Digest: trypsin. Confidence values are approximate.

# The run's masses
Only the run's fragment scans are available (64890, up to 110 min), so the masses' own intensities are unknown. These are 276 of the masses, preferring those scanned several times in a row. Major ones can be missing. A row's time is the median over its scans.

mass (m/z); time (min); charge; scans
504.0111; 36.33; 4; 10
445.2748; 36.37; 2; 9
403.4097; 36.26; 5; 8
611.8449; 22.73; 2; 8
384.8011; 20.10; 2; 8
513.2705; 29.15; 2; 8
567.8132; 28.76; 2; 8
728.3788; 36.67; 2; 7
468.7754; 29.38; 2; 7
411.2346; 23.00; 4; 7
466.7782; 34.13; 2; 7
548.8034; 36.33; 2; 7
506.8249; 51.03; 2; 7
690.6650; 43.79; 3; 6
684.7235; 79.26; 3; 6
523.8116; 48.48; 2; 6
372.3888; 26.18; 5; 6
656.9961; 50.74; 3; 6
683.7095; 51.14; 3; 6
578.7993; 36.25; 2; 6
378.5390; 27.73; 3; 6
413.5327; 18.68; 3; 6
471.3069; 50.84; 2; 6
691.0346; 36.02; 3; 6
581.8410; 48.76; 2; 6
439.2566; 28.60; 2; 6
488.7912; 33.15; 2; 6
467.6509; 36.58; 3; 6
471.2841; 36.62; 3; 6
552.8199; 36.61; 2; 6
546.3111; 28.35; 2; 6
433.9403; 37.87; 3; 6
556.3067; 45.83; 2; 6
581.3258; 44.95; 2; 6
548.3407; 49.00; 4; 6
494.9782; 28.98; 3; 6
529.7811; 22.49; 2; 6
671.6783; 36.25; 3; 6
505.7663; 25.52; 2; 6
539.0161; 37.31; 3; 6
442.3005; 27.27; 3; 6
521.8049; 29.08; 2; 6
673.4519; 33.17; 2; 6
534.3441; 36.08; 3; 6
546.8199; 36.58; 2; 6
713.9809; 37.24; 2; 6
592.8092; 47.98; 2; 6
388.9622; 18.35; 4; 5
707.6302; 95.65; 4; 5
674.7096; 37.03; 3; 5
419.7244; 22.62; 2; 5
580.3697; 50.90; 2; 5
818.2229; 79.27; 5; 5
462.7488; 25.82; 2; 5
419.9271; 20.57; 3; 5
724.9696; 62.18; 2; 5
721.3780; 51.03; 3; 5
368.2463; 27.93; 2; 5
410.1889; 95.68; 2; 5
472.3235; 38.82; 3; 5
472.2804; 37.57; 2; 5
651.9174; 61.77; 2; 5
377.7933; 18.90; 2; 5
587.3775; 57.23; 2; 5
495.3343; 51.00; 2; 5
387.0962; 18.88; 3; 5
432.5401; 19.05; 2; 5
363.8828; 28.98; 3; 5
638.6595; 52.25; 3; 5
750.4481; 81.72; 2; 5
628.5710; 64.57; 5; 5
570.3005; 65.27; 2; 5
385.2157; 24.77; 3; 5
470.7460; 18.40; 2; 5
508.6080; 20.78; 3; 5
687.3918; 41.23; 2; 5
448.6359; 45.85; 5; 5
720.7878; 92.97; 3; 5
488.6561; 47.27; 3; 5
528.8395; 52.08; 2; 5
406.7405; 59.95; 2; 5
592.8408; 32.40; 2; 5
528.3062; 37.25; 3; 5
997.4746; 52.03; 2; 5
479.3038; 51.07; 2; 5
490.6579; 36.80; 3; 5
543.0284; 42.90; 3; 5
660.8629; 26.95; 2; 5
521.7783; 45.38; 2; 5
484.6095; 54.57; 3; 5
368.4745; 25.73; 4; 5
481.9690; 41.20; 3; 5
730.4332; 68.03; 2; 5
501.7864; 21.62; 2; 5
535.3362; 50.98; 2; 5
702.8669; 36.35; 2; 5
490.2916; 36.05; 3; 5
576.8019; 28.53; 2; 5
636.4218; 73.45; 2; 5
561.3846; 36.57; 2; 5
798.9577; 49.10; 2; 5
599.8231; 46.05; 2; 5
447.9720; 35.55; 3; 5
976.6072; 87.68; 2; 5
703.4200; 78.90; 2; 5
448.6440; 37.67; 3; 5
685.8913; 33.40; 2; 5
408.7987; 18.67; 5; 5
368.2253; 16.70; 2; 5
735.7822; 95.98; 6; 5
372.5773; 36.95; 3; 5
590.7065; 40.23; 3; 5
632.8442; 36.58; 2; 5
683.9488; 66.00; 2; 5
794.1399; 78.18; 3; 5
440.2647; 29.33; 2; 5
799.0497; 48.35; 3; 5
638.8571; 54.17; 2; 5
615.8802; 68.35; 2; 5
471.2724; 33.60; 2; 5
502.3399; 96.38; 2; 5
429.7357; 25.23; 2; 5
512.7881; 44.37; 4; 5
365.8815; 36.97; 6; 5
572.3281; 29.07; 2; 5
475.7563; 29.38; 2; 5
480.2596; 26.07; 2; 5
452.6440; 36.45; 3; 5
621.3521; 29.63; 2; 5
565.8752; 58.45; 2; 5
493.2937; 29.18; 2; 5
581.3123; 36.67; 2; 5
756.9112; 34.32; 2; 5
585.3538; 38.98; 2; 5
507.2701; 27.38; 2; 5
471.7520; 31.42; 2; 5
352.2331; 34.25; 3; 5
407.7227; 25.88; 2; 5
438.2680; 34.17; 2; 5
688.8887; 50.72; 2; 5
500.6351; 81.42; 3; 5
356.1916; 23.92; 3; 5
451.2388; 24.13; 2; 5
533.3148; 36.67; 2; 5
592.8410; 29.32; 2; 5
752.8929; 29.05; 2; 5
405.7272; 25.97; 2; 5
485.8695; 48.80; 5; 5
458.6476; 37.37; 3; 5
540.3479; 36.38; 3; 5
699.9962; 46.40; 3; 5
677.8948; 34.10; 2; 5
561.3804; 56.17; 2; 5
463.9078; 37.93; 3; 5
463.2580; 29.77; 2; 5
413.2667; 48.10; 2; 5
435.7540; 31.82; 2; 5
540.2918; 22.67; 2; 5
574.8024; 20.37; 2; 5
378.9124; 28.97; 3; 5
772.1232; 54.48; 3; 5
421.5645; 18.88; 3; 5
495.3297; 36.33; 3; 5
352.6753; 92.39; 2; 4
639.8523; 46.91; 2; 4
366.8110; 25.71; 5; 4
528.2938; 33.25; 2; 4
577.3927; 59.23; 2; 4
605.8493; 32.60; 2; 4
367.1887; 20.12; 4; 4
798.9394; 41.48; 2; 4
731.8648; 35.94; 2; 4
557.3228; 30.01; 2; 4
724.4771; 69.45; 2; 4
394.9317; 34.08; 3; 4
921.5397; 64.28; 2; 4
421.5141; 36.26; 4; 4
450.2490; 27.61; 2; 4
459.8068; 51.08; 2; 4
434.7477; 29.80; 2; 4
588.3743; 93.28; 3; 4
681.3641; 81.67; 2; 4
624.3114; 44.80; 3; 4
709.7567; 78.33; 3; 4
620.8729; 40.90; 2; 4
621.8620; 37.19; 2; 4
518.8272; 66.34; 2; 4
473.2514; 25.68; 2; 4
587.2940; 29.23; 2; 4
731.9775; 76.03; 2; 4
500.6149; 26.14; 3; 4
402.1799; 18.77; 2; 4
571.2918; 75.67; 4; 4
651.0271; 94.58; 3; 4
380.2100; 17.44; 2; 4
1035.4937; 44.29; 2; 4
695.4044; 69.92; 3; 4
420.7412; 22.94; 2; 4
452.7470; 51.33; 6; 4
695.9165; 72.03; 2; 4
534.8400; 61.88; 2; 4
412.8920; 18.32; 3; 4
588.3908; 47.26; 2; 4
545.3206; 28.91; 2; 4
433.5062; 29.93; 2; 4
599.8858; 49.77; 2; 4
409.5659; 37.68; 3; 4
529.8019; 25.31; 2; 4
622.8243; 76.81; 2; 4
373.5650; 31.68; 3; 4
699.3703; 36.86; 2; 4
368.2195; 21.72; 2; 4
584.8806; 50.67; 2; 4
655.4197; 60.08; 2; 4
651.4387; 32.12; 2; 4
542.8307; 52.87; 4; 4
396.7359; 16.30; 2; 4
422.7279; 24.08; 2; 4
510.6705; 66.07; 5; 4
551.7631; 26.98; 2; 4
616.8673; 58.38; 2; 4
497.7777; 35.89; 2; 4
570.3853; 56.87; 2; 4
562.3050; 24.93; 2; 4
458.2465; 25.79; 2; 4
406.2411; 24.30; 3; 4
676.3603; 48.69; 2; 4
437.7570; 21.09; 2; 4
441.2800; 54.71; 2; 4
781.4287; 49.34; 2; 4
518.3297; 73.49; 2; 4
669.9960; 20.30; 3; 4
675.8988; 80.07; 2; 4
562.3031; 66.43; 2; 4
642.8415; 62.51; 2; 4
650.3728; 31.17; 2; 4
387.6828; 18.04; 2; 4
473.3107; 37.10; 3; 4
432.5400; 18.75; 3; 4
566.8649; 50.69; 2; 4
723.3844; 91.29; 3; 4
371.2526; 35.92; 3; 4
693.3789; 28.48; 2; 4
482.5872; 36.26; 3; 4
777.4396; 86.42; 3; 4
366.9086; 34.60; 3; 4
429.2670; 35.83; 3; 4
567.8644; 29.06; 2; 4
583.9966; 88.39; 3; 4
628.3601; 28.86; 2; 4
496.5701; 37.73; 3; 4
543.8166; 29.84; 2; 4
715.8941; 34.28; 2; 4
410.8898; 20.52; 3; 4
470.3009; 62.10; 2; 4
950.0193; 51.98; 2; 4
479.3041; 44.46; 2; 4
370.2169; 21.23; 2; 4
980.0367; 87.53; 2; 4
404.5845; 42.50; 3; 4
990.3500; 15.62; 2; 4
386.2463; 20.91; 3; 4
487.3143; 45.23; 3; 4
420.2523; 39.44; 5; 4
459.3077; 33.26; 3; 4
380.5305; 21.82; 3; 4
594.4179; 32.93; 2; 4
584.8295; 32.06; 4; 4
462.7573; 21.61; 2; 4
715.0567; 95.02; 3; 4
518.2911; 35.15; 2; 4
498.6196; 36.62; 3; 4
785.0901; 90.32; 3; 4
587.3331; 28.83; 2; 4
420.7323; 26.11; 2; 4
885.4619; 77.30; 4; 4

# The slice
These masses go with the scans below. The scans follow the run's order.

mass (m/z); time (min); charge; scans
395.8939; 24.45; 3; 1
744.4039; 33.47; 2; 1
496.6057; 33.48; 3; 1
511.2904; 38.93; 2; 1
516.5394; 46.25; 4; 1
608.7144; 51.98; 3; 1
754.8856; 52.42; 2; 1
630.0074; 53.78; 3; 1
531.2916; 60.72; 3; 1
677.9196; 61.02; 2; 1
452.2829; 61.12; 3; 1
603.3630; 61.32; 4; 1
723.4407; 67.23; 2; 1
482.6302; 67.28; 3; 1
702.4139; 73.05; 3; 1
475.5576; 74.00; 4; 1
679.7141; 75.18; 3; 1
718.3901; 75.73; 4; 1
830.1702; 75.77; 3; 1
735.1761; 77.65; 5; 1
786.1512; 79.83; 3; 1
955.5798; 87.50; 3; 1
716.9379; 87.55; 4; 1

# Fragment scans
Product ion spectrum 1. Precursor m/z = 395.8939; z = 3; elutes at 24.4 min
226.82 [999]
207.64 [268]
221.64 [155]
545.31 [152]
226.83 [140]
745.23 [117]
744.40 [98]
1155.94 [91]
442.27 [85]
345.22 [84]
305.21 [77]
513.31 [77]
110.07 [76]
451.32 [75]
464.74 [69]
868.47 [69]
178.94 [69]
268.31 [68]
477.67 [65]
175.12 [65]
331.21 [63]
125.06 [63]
Fragment ions: 175.12 y1; 345.22 y3; 545.31 y5; 744.40 y7; 442.27 b1; 221.64 b1 2+; 513.31 b2; 110.07 H immonium; 305.21 intact tag
Peptide: (+304.21)-HAQAEGIR, probability 80%

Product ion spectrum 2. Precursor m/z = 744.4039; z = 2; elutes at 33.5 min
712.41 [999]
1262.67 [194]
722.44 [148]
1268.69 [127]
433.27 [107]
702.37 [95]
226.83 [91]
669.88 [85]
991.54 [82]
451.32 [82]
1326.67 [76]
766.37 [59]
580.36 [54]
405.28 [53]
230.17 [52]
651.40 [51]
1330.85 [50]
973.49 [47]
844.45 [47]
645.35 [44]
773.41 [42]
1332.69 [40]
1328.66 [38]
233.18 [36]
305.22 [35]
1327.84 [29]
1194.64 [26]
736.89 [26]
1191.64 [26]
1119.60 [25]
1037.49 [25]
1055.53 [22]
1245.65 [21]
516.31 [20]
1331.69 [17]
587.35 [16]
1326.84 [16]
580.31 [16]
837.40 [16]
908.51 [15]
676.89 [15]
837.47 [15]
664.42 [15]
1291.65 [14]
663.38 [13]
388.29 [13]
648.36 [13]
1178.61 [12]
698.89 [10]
Fragment ions: 451.32 y1; 580.36 y2; 651.40 y3; 722.44 y4; 837.47 y5; 908.51 y6; 1055.53 y7; 433.27 b1; 580.31 b2; 766.37 b4; 837.40 b5; 1037.49 b7; 991.54 y7-CH4SO; 516.31 b2-CH4SO; 587.35 b3-CH4SO; 702.37 b4-CH4SO; 773.41 b5-CH4SO; 844.45 b6-CH4SO; 973.49 b7-CH4SO; 405.28 a1; 712.41 precursor-CH4SO 2+; 305.22 intact tag
Peptide: (+304.21)-QM(+15.99)ADAAEK(+304.21), probability 99%

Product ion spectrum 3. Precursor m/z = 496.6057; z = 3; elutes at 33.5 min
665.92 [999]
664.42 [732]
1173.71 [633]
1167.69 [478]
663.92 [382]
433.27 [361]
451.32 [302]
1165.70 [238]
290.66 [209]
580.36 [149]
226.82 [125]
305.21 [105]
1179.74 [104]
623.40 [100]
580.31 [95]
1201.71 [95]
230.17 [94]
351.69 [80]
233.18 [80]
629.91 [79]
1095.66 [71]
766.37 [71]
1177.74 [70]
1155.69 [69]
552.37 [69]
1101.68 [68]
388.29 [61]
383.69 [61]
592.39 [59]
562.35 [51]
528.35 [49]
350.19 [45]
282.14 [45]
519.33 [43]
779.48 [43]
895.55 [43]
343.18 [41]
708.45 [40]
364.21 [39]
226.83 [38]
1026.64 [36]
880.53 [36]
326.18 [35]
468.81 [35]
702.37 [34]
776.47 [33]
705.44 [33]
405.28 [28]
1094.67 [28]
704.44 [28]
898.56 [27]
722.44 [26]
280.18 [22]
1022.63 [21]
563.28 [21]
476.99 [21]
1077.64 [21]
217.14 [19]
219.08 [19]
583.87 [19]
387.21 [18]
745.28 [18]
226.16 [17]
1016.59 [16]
Same neutral mass as scan 2, in a different charge state and at about the same time. The peaks in common include scan 2's b1, b2, b4, y1, y2 and y4.
Fragment ions: 451.32 y1; 226.16 y1 2+; 580.36 y2; 722.44 y4; 433.27 b1; 580.31 b2; 766.37 b4; 562.35 y2-H2O; 563.28 b2-NH3; 702.37 b4-CH4SO; 405.28 a1; 305.21 intact tag
Peptide: (+304.21)-QM(+15.99)ADAAEK(+304.21), probability 99%

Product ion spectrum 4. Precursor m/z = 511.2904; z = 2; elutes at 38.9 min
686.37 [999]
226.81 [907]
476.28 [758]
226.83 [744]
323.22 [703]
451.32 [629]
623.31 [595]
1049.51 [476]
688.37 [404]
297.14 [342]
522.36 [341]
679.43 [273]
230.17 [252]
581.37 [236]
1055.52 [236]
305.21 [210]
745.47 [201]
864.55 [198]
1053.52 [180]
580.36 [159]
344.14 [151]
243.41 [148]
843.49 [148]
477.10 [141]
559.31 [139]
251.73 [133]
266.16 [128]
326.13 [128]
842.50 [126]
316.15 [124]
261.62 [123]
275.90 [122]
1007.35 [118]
Fragment ions: none made
Peptide: no reliable match

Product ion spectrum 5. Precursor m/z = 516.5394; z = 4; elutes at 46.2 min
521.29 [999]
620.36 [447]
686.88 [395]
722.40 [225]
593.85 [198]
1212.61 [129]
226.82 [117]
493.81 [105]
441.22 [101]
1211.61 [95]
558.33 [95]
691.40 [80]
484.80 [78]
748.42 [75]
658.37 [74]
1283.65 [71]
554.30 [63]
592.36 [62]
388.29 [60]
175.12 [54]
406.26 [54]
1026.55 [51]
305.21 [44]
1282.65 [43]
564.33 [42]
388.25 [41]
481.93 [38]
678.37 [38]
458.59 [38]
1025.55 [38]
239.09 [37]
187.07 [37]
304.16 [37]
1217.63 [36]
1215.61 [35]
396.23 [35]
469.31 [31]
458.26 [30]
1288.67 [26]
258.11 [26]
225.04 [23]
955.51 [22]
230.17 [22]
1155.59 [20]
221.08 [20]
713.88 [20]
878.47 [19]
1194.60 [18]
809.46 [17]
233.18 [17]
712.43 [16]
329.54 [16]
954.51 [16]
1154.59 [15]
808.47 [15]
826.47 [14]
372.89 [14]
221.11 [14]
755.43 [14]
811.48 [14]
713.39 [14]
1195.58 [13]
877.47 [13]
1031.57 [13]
Fragment ions: 175.12 y1; 304.16 y2; 441.22 y3; 221.11 y3 2+; 554.30 y4; 493.81 y5 2+; 329.54 y5 3+; 558.33 y6 2+; 593.85 y7 2+; 396.23 y7 3+; 658.37 y8 2+; 686.88 y9 2+; 458.26 y9 3+; 722.40 y10 2+; 481.93 y10 3+; 406.26 b1; 521.29 b2; 620.36 b3; 691.40 b4; 748.42 b5; 755.43 b9 2+; 484.80 y5-H2O 2+; 678.37 y9-NH3 2+; 713.39 y10-H2O 2+; 713.88 y10-NH3 2+; 592.36 a3; 187.07 GE internal; 258.11 AGE internal; 305.21 intact tag; 458.59 y9 3+ isotope
Peptide: (+304.21)-TDVAGEAEK(+304.21)LHER, probability 99%

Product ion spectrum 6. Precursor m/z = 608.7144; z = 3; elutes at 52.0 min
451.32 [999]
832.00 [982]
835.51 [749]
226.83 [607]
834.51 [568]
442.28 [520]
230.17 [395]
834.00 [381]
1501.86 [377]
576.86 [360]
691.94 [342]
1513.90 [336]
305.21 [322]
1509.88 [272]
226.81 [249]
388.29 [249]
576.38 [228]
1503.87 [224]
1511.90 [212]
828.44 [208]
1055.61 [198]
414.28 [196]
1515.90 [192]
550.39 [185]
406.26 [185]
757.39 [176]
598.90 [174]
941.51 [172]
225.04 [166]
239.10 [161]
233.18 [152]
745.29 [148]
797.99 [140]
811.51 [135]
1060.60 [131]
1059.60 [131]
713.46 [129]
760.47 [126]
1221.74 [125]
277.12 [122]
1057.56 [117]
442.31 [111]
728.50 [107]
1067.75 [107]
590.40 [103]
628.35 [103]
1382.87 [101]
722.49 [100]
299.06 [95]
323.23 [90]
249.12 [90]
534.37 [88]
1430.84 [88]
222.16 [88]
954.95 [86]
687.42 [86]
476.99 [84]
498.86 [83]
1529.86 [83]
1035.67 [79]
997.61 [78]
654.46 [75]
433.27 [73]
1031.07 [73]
Fragment ions: 451.32 y1; 442.31 y2 2+; 498.86 y3 2+; 1067.75 y4; 534.37 y4 2+; 598.90 y5 2+; 1382.87 y6; 691.94 y6 2+; 442.28 b1; 628.35 b2; 757.39 b3; 828.44 b4; 941.51 b5; 687.42 b6 2+; 414.28 a1; 305.21 intact tag
Peptide: (+304.21)-HWEAIK(+304.21)K(+304.21), probability 99%

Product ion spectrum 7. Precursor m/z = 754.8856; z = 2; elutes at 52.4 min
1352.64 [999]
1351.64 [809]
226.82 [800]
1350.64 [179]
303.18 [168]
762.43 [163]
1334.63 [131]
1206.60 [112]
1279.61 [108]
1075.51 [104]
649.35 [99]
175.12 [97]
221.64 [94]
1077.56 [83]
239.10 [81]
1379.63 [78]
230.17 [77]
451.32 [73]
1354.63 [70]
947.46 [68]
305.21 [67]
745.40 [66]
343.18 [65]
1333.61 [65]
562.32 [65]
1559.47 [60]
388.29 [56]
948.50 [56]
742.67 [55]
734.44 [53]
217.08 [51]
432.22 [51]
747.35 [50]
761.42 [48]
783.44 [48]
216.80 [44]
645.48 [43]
Fragment ions: 175.12 y1; 303.18 y2; 432.22 y3; 747.35 y5; 947.46 y7; 1075.51 y8; 562.32 b2; 649.35 b3; 762.43 b4; 948.50 b5; 1077.56 b6; 1206.60 b7; 1334.63 b8; 745.40 b4-NH3; 734.44 a4; 305.21 intact tag
Peptide: (+304.21)-EQSLWEEQR, probability 99%

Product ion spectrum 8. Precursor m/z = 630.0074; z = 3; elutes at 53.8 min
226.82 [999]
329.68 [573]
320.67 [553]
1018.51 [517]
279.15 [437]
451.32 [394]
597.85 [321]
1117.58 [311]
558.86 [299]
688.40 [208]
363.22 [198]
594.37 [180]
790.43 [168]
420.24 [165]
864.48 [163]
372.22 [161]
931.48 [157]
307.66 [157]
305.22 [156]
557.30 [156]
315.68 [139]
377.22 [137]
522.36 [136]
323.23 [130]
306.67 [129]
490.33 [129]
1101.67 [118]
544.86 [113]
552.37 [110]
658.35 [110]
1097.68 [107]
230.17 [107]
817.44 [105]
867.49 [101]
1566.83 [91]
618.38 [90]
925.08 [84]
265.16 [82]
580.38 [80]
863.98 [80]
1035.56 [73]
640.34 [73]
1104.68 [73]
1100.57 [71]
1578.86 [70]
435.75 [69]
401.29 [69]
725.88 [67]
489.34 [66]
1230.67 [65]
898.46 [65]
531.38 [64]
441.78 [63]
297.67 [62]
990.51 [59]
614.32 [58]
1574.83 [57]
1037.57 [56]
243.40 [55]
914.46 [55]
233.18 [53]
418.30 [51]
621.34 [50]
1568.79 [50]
Fragment ions: 401.29 y3; 688.40 y6; 817.44 y7; 931.48 y8; 1018.51 y9; 1117.58 y10; 1230.67 y11; 420.24 b1; 557.30 b2; 279.15 b2 2+; 658.35 b3; 329.68 b3 2+; 435.75 b5 2+; 914.46 y8-NH3; 1100.57 y10-NH3; 725.88 y13-H2O 2+; 640.34 b3-H2O; 320.67 b3-H2O 2+; 377.22 b4-H2O 2+; 305.22 intact tag
Peptide: (+304.21)-N(+0.98)HTIVSNESAEIIR, probability 99%

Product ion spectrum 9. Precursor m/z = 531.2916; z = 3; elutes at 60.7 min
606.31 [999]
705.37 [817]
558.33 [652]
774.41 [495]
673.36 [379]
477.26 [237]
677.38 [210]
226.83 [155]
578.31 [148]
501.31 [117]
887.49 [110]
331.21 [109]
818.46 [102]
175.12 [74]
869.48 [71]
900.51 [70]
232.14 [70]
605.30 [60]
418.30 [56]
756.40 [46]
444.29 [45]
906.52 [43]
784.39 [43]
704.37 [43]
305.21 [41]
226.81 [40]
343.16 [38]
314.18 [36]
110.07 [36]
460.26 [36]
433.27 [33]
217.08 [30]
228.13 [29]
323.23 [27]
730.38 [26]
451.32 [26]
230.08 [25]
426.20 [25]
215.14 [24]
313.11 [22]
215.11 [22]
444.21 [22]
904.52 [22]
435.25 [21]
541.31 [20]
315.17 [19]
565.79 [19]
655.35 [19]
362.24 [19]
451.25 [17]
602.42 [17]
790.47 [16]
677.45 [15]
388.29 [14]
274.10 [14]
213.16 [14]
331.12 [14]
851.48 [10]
Fragment ions: 175.12 y1; 232.14 y2; 331.21 y3; 444.29 y4; 501.31 y5; 558.33 y6; 673.36 y7; 774.41 y8; 887.49 y9; 362.24 b1; 477.26 b2; 606.31 b3; 705.37 b4; 818.46 b5; 215.11 y2-NH3; 314.18 y3-NH3; 541.31 y6-NH3; 756.40 y8-H2O; 869.48 y9-H2O; 435.25 y9-H2O 2+; 578.31 a3; 677.38 a4; 790.47 a5; 213.16 VL internal; 215.14 LT internal; 217.08 TN(+0.98) internal; 228.13 GGL internal; 230.08 N(+0.98)GG internal; 274.10 TN(+0.98)G internal; 331.12 TN(+0.98)GG internal; 343.16 N(+0.98)GGL internal; 305.21 intact tag
Peptide: (+304.21)-GDEVLTN(+0.98)GGLVGR, probability 99%

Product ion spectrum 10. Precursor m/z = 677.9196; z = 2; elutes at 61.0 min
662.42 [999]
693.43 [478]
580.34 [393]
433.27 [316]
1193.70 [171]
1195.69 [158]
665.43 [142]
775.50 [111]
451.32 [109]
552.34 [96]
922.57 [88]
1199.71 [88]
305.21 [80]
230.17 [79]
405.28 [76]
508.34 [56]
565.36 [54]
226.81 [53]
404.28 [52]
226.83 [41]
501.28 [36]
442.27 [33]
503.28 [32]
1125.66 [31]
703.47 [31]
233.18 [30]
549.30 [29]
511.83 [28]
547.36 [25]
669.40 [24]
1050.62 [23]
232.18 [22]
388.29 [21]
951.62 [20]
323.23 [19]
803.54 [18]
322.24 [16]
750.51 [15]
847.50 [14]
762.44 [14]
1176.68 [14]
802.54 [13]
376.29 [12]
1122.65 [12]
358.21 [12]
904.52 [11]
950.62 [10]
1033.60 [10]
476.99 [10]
Fragment ions: 451.32 y1; 508.34 y2; 565.36 y3; 662.42 y4; 775.50 y5; 922.57 y6; 433.27 b1; 580.34 b2; 693.43 b3; 847.50 b5; 904.52 b6; 405.28 a1; 552.34 a2; 665.43 a3; 669.40 precursor-NH3 2+; 305.21 intact tag
Peptide: (+304.21)-QFLPGGK(+304.21), probability 99%
Probable second peptide in the scan: (+304.21)-VTVVVTK(+304.21), 2+, precursor 677.45. Ions: 703.47 b4; 750.51 y4; 802.54 b5; 950.62 y6

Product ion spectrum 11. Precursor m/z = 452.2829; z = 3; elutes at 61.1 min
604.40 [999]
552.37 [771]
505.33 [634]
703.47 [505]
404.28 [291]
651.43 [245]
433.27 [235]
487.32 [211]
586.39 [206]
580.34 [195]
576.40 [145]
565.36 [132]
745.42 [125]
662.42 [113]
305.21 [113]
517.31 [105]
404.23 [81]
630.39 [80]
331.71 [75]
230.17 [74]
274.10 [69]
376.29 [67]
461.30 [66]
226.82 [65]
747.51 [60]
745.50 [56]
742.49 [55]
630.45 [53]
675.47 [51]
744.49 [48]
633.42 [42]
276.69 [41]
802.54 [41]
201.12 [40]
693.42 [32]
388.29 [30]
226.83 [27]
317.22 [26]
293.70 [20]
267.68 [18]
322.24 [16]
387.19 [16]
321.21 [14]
The same neutral mass as scan 10, in a different charge state and at about the same time. Shared peaks include that scan's b1, b2, b3, y3 and y4.
Fragment ions: 565.36 y3; 662.42 y4; 331.71 y4 2+; 433.27 b1; 580.34 b2; 693.42 b3; 305.21 intact tag
Peptide: (+304.21)-QFLPGGK(+304.21), probability 90%
Probable second peptide in the scan: (+304.21)-VTVVVTK(+304.21), 3+, precursor 451.97. Ions: 505.33 b2; 552.37 y2; 604.40 b3; 651.43 y3; 703.47 b4; 802.54 b5

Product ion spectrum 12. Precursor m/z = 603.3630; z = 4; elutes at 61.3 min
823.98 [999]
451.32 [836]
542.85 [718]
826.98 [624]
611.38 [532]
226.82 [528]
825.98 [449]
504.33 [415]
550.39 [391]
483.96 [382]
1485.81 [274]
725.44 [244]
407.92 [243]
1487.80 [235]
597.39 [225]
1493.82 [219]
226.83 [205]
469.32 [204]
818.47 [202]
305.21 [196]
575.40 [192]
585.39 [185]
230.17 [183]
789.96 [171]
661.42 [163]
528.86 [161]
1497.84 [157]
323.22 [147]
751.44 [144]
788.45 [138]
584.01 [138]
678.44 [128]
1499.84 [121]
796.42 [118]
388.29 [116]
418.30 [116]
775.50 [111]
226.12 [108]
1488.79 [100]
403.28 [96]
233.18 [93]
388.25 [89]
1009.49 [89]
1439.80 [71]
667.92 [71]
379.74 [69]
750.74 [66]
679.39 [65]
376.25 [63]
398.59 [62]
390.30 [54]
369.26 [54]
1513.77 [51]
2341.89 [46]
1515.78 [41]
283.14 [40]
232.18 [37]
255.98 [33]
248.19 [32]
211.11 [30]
Fragment ions: 451.32 y1; 550.39 y2; 678.44 y3; 775.50 y4; 388.25 y4 2+; 369.26 b1 2+; 469.32 b3 2+; 542.85 b4 2+; 611.38 b5 2+; 407.92 b5 3+; 667.92 b6 2+; 725.44 b7 2+; 483.96 b7 3+; 789.96 b8 2+; 818.47 b9 2+; 661.42 y3-NH3; 379.74 y4-NH3 2+; 283.14 GPQ internal; 305.21 intact tag
Peptide: (+304.21)-K(+304.21)VTFHIDEGPQVK(+304.21), probability 99%

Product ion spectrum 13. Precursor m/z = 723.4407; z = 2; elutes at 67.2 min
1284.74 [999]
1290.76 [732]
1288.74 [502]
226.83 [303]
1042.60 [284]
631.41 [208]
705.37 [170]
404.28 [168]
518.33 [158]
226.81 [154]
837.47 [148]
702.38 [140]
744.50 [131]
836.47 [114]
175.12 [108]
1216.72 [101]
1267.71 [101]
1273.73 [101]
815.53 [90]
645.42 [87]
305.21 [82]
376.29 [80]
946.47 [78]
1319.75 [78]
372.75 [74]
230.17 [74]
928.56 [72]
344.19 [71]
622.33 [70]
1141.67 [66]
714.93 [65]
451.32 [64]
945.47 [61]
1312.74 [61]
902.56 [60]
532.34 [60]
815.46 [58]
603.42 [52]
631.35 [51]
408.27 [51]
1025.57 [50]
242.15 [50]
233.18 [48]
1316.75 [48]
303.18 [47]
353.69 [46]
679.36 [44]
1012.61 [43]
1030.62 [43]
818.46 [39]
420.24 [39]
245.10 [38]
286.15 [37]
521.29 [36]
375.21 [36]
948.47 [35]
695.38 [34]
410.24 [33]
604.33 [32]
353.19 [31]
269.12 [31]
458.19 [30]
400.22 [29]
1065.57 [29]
Fragment ions: 175.12 y1; 303.18 y2; 631.35 y5; 702.38 y6; 815.46 y7; 928.56 y8; 1042.60 y9; 404.28 b1; 518.33 b2; 631.41 b3; 744.50 b4; 815.53 b5; 902.56 b6; 1030.62 b7; 286.15 y2-NH3; 1025.57 y9-NH3; 1012.61 b7-H2O; 376.29 a1; 603.42 a3; 714.93 precursor-NH3 2+; 400.22 IASQ internal; 305.21 intact tag
Peptide: (+304.21)-VNLIASQIQR, probability 99%

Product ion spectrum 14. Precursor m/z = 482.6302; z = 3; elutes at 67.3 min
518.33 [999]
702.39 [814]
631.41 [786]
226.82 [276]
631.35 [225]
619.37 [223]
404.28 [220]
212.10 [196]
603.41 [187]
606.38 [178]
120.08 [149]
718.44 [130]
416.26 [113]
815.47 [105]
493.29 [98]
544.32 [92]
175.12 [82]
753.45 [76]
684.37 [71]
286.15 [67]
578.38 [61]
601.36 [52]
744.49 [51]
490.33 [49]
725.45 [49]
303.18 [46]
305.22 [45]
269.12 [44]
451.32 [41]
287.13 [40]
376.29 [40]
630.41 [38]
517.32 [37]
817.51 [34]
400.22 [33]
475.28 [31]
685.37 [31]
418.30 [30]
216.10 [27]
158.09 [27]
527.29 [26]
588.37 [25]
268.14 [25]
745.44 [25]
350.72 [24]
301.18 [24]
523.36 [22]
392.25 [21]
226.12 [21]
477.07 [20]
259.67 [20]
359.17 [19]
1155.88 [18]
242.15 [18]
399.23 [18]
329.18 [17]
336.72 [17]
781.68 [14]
Same neutral mass as scan 13, in a different charge state and at about the same time. The peaks in common include scan 13's b2, b3, b4, y1, y2, y5, y6 and y7.
Fragment ions: 175.12 y1; 303.18 y2; 416.26 y3; 544.32 y4; 631.35 y5; 702.39 y6; 815.47 y7; 404.28 b1; 518.33 b2; 631.41 b3; 744.49 b4; 158.09 y1-NH3; 286.15 y2-NH3; 399.23 y3-NH3; 527.29 y4-NH3; 684.37 y6-H2O; 685.37 y6-NH3; 376.29 a1; 490.33 a2; 603.41 a3; 216.10 SQ internal; 242.15 QI internal; 269.12 ASQ-H2O internal; 287.13 ASQ internal; 329.18 SQI internal; 400.22 IASQ internal; 305.22 intact tag
Peptide: (+304.21)-VNLIASQIQR, probability 99%

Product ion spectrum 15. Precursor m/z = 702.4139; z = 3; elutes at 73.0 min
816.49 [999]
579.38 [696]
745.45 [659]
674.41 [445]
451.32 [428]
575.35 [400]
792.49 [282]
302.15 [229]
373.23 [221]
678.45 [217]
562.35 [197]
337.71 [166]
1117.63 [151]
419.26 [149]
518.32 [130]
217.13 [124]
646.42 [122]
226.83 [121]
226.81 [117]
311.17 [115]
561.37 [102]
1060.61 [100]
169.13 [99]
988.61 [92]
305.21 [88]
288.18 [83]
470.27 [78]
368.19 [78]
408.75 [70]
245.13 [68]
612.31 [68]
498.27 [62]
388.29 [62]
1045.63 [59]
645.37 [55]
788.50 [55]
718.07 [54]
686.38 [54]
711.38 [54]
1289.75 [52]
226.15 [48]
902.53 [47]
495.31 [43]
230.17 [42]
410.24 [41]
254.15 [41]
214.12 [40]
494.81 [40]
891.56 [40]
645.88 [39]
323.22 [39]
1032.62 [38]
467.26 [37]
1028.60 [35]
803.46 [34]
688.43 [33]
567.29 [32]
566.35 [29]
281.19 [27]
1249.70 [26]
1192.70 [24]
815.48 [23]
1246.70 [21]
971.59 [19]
Fragment ions: 451.32 y1; 579.38 y2; 678.45 y3; 792.49 y4; 891.56 y5; 988.61 y6; 494.81 y6 2+; 1045.63 y7; 1192.70 y8; 1289.75 y9; 419.26 b1; 518.32 b2; 575.35 b3; 674.41 b4; 745.45 b5; 816.49 b6; 1060.61 b8; 1117.63 b9; 561.37 y2-H2O; 562.35 y2-NH3; 971.59 y6-NH3; 1028.60 y7-NH3; 646.42 a4; 788.50 a6; 1032.62 a8; 214.12 VN internal; 217.13 PF-CO internal; 245.13 PF internal; 254.15 GPV internal; 302.15 PFG internal; 311.17 PVN internal; 368.19 GPVN internal; 410.24 PVNV internal; 498.27 PFGPV internal; 612.31 PFGPVN internal; 305.21 intact tag; 495.31 y6 2+ isotope
Peptide: (+304.21)-NVGVAAPFGPVNVQK(+304.21), probability 99%

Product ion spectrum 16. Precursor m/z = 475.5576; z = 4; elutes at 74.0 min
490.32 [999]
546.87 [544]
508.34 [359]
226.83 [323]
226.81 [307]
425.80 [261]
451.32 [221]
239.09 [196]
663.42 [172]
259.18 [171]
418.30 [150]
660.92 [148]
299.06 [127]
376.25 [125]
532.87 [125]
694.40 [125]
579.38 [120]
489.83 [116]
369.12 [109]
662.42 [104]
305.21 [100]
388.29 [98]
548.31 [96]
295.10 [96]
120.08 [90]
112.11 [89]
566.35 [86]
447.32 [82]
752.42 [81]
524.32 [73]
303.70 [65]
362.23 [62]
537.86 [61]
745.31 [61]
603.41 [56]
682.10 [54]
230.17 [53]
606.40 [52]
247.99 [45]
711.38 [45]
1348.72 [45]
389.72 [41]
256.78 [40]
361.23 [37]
Fragment ions: 451.32 y1; 508.34 y2; 579.38 y3; 694.40 y4; 418.30 b1; 425.80 b2 2+; 490.32 b3 2+; 546.87 b4 2+; 603.41 b5 2+; 660.92 b6 2+; 537.86 b4-H2O 2+; 305.21 intact tag
Peptide: (+304.21)-LK(+304.21)ELIDAGK(+304.21), probability 99%

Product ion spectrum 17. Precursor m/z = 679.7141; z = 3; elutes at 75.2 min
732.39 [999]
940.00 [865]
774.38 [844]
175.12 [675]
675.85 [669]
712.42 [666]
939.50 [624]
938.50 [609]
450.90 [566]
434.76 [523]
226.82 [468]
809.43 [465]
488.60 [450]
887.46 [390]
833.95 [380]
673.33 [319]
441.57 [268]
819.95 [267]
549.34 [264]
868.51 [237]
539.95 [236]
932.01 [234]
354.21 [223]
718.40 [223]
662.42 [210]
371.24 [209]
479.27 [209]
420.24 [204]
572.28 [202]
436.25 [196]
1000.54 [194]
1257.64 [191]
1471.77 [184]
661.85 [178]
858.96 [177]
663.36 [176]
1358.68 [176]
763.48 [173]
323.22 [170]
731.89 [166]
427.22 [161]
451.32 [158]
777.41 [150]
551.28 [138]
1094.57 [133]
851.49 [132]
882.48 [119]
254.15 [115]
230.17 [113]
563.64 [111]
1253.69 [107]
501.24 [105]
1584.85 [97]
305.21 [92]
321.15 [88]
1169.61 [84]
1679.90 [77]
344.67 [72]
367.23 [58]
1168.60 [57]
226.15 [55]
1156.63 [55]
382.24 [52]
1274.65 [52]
Fragment ions: 175.12 y1; 371.24 y3; 712.42 y6; 868.51 y7; 434.76 y7 2+; 436.25 b1; 549.34 b2; 662.42 b3; 1169.61 b7; 663.36 b8 2+; 777.41 b10 2+; 833.95 b11 2+; 882.48 b12 2+; 932.01 b13 2+; 354.21 y3-NH3; 851.49 y7-NH3; 1094.57 y9-NH3; 1257.64 y10-NH3; 1358.68 y11-NH3; 1471.77 y12-NH3; 1584.85 y13-NH3; 305.21 intact tag
Peptide: (+304.21)-MILTYQDRPMLPVR, probability 99%

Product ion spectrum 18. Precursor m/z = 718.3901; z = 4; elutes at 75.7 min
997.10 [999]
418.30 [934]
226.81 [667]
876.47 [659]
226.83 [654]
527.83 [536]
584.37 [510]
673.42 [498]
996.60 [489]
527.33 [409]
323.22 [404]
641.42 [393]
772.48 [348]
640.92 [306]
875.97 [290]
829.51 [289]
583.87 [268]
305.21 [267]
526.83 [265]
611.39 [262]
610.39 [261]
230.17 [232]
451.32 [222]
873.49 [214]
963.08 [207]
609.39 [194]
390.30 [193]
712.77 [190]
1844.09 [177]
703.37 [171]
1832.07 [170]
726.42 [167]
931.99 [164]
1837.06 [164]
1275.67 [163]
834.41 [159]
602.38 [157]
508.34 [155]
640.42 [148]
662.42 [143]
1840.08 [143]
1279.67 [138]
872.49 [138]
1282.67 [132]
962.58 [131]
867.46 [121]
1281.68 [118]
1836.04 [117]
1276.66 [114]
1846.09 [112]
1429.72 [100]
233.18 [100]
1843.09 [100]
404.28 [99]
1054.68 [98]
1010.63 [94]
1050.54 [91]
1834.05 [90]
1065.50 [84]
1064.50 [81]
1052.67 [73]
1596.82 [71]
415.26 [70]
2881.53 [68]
Fragment ions: none made
Peptide: none found

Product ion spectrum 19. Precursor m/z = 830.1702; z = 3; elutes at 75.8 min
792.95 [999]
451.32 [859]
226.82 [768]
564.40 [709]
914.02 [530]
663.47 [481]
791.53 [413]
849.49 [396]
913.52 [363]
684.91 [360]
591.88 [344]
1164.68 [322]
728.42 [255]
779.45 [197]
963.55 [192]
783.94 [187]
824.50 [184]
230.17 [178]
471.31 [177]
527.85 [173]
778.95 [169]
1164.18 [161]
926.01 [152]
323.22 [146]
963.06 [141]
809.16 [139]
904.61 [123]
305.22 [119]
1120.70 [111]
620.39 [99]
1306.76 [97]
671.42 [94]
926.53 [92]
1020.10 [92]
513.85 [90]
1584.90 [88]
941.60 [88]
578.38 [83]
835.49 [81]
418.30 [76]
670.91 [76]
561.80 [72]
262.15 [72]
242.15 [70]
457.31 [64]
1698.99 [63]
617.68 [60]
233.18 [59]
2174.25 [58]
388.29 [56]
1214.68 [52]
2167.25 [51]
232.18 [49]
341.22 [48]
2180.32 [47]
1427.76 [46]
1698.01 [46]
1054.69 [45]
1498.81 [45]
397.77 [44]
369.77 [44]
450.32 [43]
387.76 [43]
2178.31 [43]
Fragment ions: 451.32 y1; 564.40 y2; 663.47 y3; 791.53 y4; 904.61 y5; 1120.70 y7; 1306.76 y9; 397.77 b2 2+; 941.60 b3; 471.31 b3 2+; 1054.69 b4; 527.85 b4 2+; 591.88 b5 2+; 620.39 b6 2+; 684.91 b7 2+; 728.42 b8 2+; 1584.90 b9; 792.95 b9 2+; 849.49 b10 2+; 913.52 b11 2+; 963.06 b12 2+; 783.94 b9-H2O 2+; 824.50 precursor-NH3 3+; 242.15 LQ internal; 341.22 IQV internal; 305.22 intact tag; 914.02 b11 2+ isotope; 963.55 b12 2+ isotope
Peptide: (+304.21)-K(+304.21)GFLQGESEIQVLK(+304.21), probability 99%

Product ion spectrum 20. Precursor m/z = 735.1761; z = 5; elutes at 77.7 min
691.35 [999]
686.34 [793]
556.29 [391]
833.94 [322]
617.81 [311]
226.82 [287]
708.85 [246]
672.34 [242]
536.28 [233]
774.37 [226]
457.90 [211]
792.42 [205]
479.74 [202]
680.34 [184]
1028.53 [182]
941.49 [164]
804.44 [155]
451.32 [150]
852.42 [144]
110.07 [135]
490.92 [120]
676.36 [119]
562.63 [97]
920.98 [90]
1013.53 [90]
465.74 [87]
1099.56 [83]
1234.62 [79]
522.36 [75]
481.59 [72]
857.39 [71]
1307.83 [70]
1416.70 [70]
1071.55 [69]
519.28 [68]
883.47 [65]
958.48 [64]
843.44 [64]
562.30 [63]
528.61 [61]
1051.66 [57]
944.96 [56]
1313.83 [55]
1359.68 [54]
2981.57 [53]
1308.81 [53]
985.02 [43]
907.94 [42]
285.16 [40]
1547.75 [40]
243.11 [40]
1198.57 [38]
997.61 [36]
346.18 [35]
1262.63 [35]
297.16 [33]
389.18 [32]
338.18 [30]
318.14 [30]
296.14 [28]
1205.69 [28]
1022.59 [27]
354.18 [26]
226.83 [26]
Fragment ions: 338.18 y2; 691.35 y5; 346.18 y5 2+; 804.44 y6; 941.49 y7; 1028.53 y8; 1099.56 y9; 1262.63 y10; 1359.68 y11; 680.34 y11 2+; 1416.70 y12; 708.85 y12 2+; 1547.75 y13; 774.37 y13 2+; 852.42 y15 2+; 944.96 y17 2+; 958.48 b6; 479.74 b6 2+; 1071.55 b7; 536.28 b7 2+; 1234.62 b8; 617.81 b8 2+; 686.34 b9 2+; 457.90 b9 3+; 490.92 b10 3+; 792.42 b11 2+; 528.61 b11 3+; 562.30 b12 3+; 920.98 b14 2+; 985.02 b15 2+; 1013.53 b16 2+; 907.94 y16-NH3 2+; 833.94 b12-H2O 2+; 883.47 b13-H2O 2+; 243.11 GQG internal; 285.16 VGQ internal; 296.14 ASH internal; 318.14 GPY internal; 354.18 PQQ internal; 389.18 GPYA internal; 110.07 H immonium; 562.63 b12 3+ isotope
Peptide: (+304.21)-GWTDGHLYHVITVGQGVMGPYASHIPQQYR, probability 99%

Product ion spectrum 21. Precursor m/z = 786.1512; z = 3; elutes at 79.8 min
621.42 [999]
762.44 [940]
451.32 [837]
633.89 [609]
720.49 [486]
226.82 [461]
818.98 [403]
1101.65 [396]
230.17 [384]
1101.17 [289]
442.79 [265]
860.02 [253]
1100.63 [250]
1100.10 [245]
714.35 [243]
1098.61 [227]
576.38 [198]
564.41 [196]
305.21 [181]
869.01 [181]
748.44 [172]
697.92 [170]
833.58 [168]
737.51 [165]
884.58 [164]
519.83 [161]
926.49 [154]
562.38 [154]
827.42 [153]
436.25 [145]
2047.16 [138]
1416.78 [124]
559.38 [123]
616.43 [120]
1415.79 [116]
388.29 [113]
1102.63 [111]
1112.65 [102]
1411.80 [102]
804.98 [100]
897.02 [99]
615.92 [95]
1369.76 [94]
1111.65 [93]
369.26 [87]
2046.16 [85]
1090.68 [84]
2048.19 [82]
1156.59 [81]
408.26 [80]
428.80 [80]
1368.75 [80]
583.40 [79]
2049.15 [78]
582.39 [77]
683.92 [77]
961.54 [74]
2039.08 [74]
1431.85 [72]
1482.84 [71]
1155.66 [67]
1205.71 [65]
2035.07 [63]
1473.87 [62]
Fragment ions: 451.32 y1; 564.41 y2; 621.42 y3; 720.49 y4; 833.58 y5; 1090.68 y7; 1205.71 y8; 737.51 b1; 369.26 b1 2+; 884.58 b2; 442.79 b2 2+; 519.83 b4 2+; 576.38 b5 2+; 633.89 b6 2+; 697.92 b7 2+; 762.44 b8 2+; 818.98 b9 2+; 897.02 b11 2+; 305.21 intact tag
Peptide: (+304.21)-K(+304.21)FPGIDQELVGIK(+304.21), probability 99%
Probable second peptide in the scan: (+304.21)-MYDIVTEFNGK(+304.21)K(+304.21), 3+, precursor 786.45. Ions: 714.35 b3; 827.42 b4; 926.49 b5; 1156.59 b7; 1431.85 y7

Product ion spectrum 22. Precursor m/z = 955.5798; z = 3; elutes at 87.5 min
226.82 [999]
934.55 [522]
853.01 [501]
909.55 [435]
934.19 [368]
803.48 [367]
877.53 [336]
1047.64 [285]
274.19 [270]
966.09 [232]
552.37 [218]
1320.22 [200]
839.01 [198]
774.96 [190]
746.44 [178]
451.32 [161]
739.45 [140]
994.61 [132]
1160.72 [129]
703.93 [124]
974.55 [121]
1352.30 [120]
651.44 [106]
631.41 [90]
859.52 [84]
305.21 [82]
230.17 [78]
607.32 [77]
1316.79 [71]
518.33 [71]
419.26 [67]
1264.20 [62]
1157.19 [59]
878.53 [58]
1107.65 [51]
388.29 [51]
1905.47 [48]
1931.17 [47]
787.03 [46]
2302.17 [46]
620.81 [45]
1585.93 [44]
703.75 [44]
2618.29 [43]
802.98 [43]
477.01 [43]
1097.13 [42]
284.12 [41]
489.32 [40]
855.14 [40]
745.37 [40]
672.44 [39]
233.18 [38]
Fragment ions: 451.32 y1; 552.37 y2; 651.44 y3; 877.53 y5; 934.55 y6; 1047.64 y7; 1160.72 y8; 419.26 b1; 518.33 b2; 631.41 b3; 746.44 b4; 859.52 b5; 974.55 b6; 703.93 b7 2+; 739.45 b8 2+; 774.96 b9 2+; 803.48 b10 2+; 853.01 b11 2+; 909.55 b12 2+; 1931.17 b13; 966.09 b13 2+; 994.61 b14 2+; 1107.65 b16 2+; 1157.19 b17 2+; 284.12 GPE internal; 305.21 intact tag
Peptide: (+304.21)-NVLDLDK(+304.21)AAGVLLGPEVTK(+304.21), probability 99%

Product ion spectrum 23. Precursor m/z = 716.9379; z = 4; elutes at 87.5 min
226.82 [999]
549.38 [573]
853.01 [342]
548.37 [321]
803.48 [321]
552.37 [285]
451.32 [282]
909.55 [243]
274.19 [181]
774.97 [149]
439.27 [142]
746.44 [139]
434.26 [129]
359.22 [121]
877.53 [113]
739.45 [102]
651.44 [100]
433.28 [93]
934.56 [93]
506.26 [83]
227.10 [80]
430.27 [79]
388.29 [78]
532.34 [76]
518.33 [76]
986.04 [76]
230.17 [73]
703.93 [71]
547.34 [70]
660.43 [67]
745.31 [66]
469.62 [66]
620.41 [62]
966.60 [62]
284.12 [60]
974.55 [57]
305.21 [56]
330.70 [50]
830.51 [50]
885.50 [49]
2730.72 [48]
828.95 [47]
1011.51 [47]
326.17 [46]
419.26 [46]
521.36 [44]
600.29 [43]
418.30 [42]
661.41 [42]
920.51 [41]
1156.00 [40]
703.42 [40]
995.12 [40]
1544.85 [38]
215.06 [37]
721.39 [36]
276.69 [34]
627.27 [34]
Same neutral mass as scan 22, in a different charge state and at about the same time. Recurring here: that scan's b10 2+, b11 2+, b12 2+, y1, y2, y3, y5 and y6.
Fragment ions: 451.32 y1; 552.37 y2; 276.69 y2 2+; 651.44 y3; 877.53 y5; 439.27 y5 2+; 934.56 y6; 419.26 b1; 518.33 b2; 746.44 b4; 974.55 b6; 703.93 b7 2+; 739.45 b8 2+; 774.97 b9 2+; 803.48 b10 2+; 853.01 b11 2+; 909.55 b12 2+; 430.27 y5-H2O 2+; 284.12 GPE internal; 326.17 PEV internal; 305.21 intact tag
Peptide: (+304.21)-NVLDLDK(+304.21)AAGVLLGPEVTK(+304.21), probability 99%

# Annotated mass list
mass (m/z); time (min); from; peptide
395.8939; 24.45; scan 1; (+304.21)-HAQAEGIR (uncertain)
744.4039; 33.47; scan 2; (+304.21)-QM(+15.99)ADAAEK(+304.21)
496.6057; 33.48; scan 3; (+304.21)-QM(+15.99)ADAAEK(+304.21)
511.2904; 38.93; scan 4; not assigned
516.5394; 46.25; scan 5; (+304.21)-TDVAGEAEK(+304.21)LHER
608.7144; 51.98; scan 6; (+304.21)-HWEAIK(+304.21)K(+304.21)
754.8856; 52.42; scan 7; (+304.21)-EQSLWEEQR
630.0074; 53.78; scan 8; (+304.21)-N(+0.98)HTIVSNESAEIIR
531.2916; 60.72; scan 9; (+304.21)-GDEVLTN(+0.98)GGLVGR
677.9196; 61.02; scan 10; (+304.21)-QFLPGGK(+304.21)
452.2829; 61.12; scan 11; (+304.21)-QFLPGGK(+304.21)
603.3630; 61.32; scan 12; (+304.21)-K(+304.21)VTFHIDEGPQVK(+304.21)
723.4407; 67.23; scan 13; (+304.21)-VNLIASQIQR
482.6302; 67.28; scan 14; (+304.21)-VNLIASQIQR
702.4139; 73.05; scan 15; (+304.21)-NVGVAAPFGPVNVQK(+304.21)
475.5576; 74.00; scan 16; (+304.21)-LK(+304.21)ELIDAGK(+304.21)
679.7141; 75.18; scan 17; (+304.21)-MILTYQDRPMLPVR
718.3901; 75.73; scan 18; not assigned
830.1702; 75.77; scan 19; (+304.21)-K(+304.21)GFLQGESEIQVLK(+304.21)
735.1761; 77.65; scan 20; (+304.21)-GWTDGHLYHVITVGQGVMGPYASHIPQQYR
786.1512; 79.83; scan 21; (+304.21)-K(+304.21)FPGIDQELVGIK(+304.21)
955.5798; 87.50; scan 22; (+304.21)-NVLDLDK(+304.21)AAGVLLGPEVTK(+304.21)
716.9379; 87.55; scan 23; (+304.21)-NVLDLDK(+304.21)AAGVLLGPEVTK(+304.21)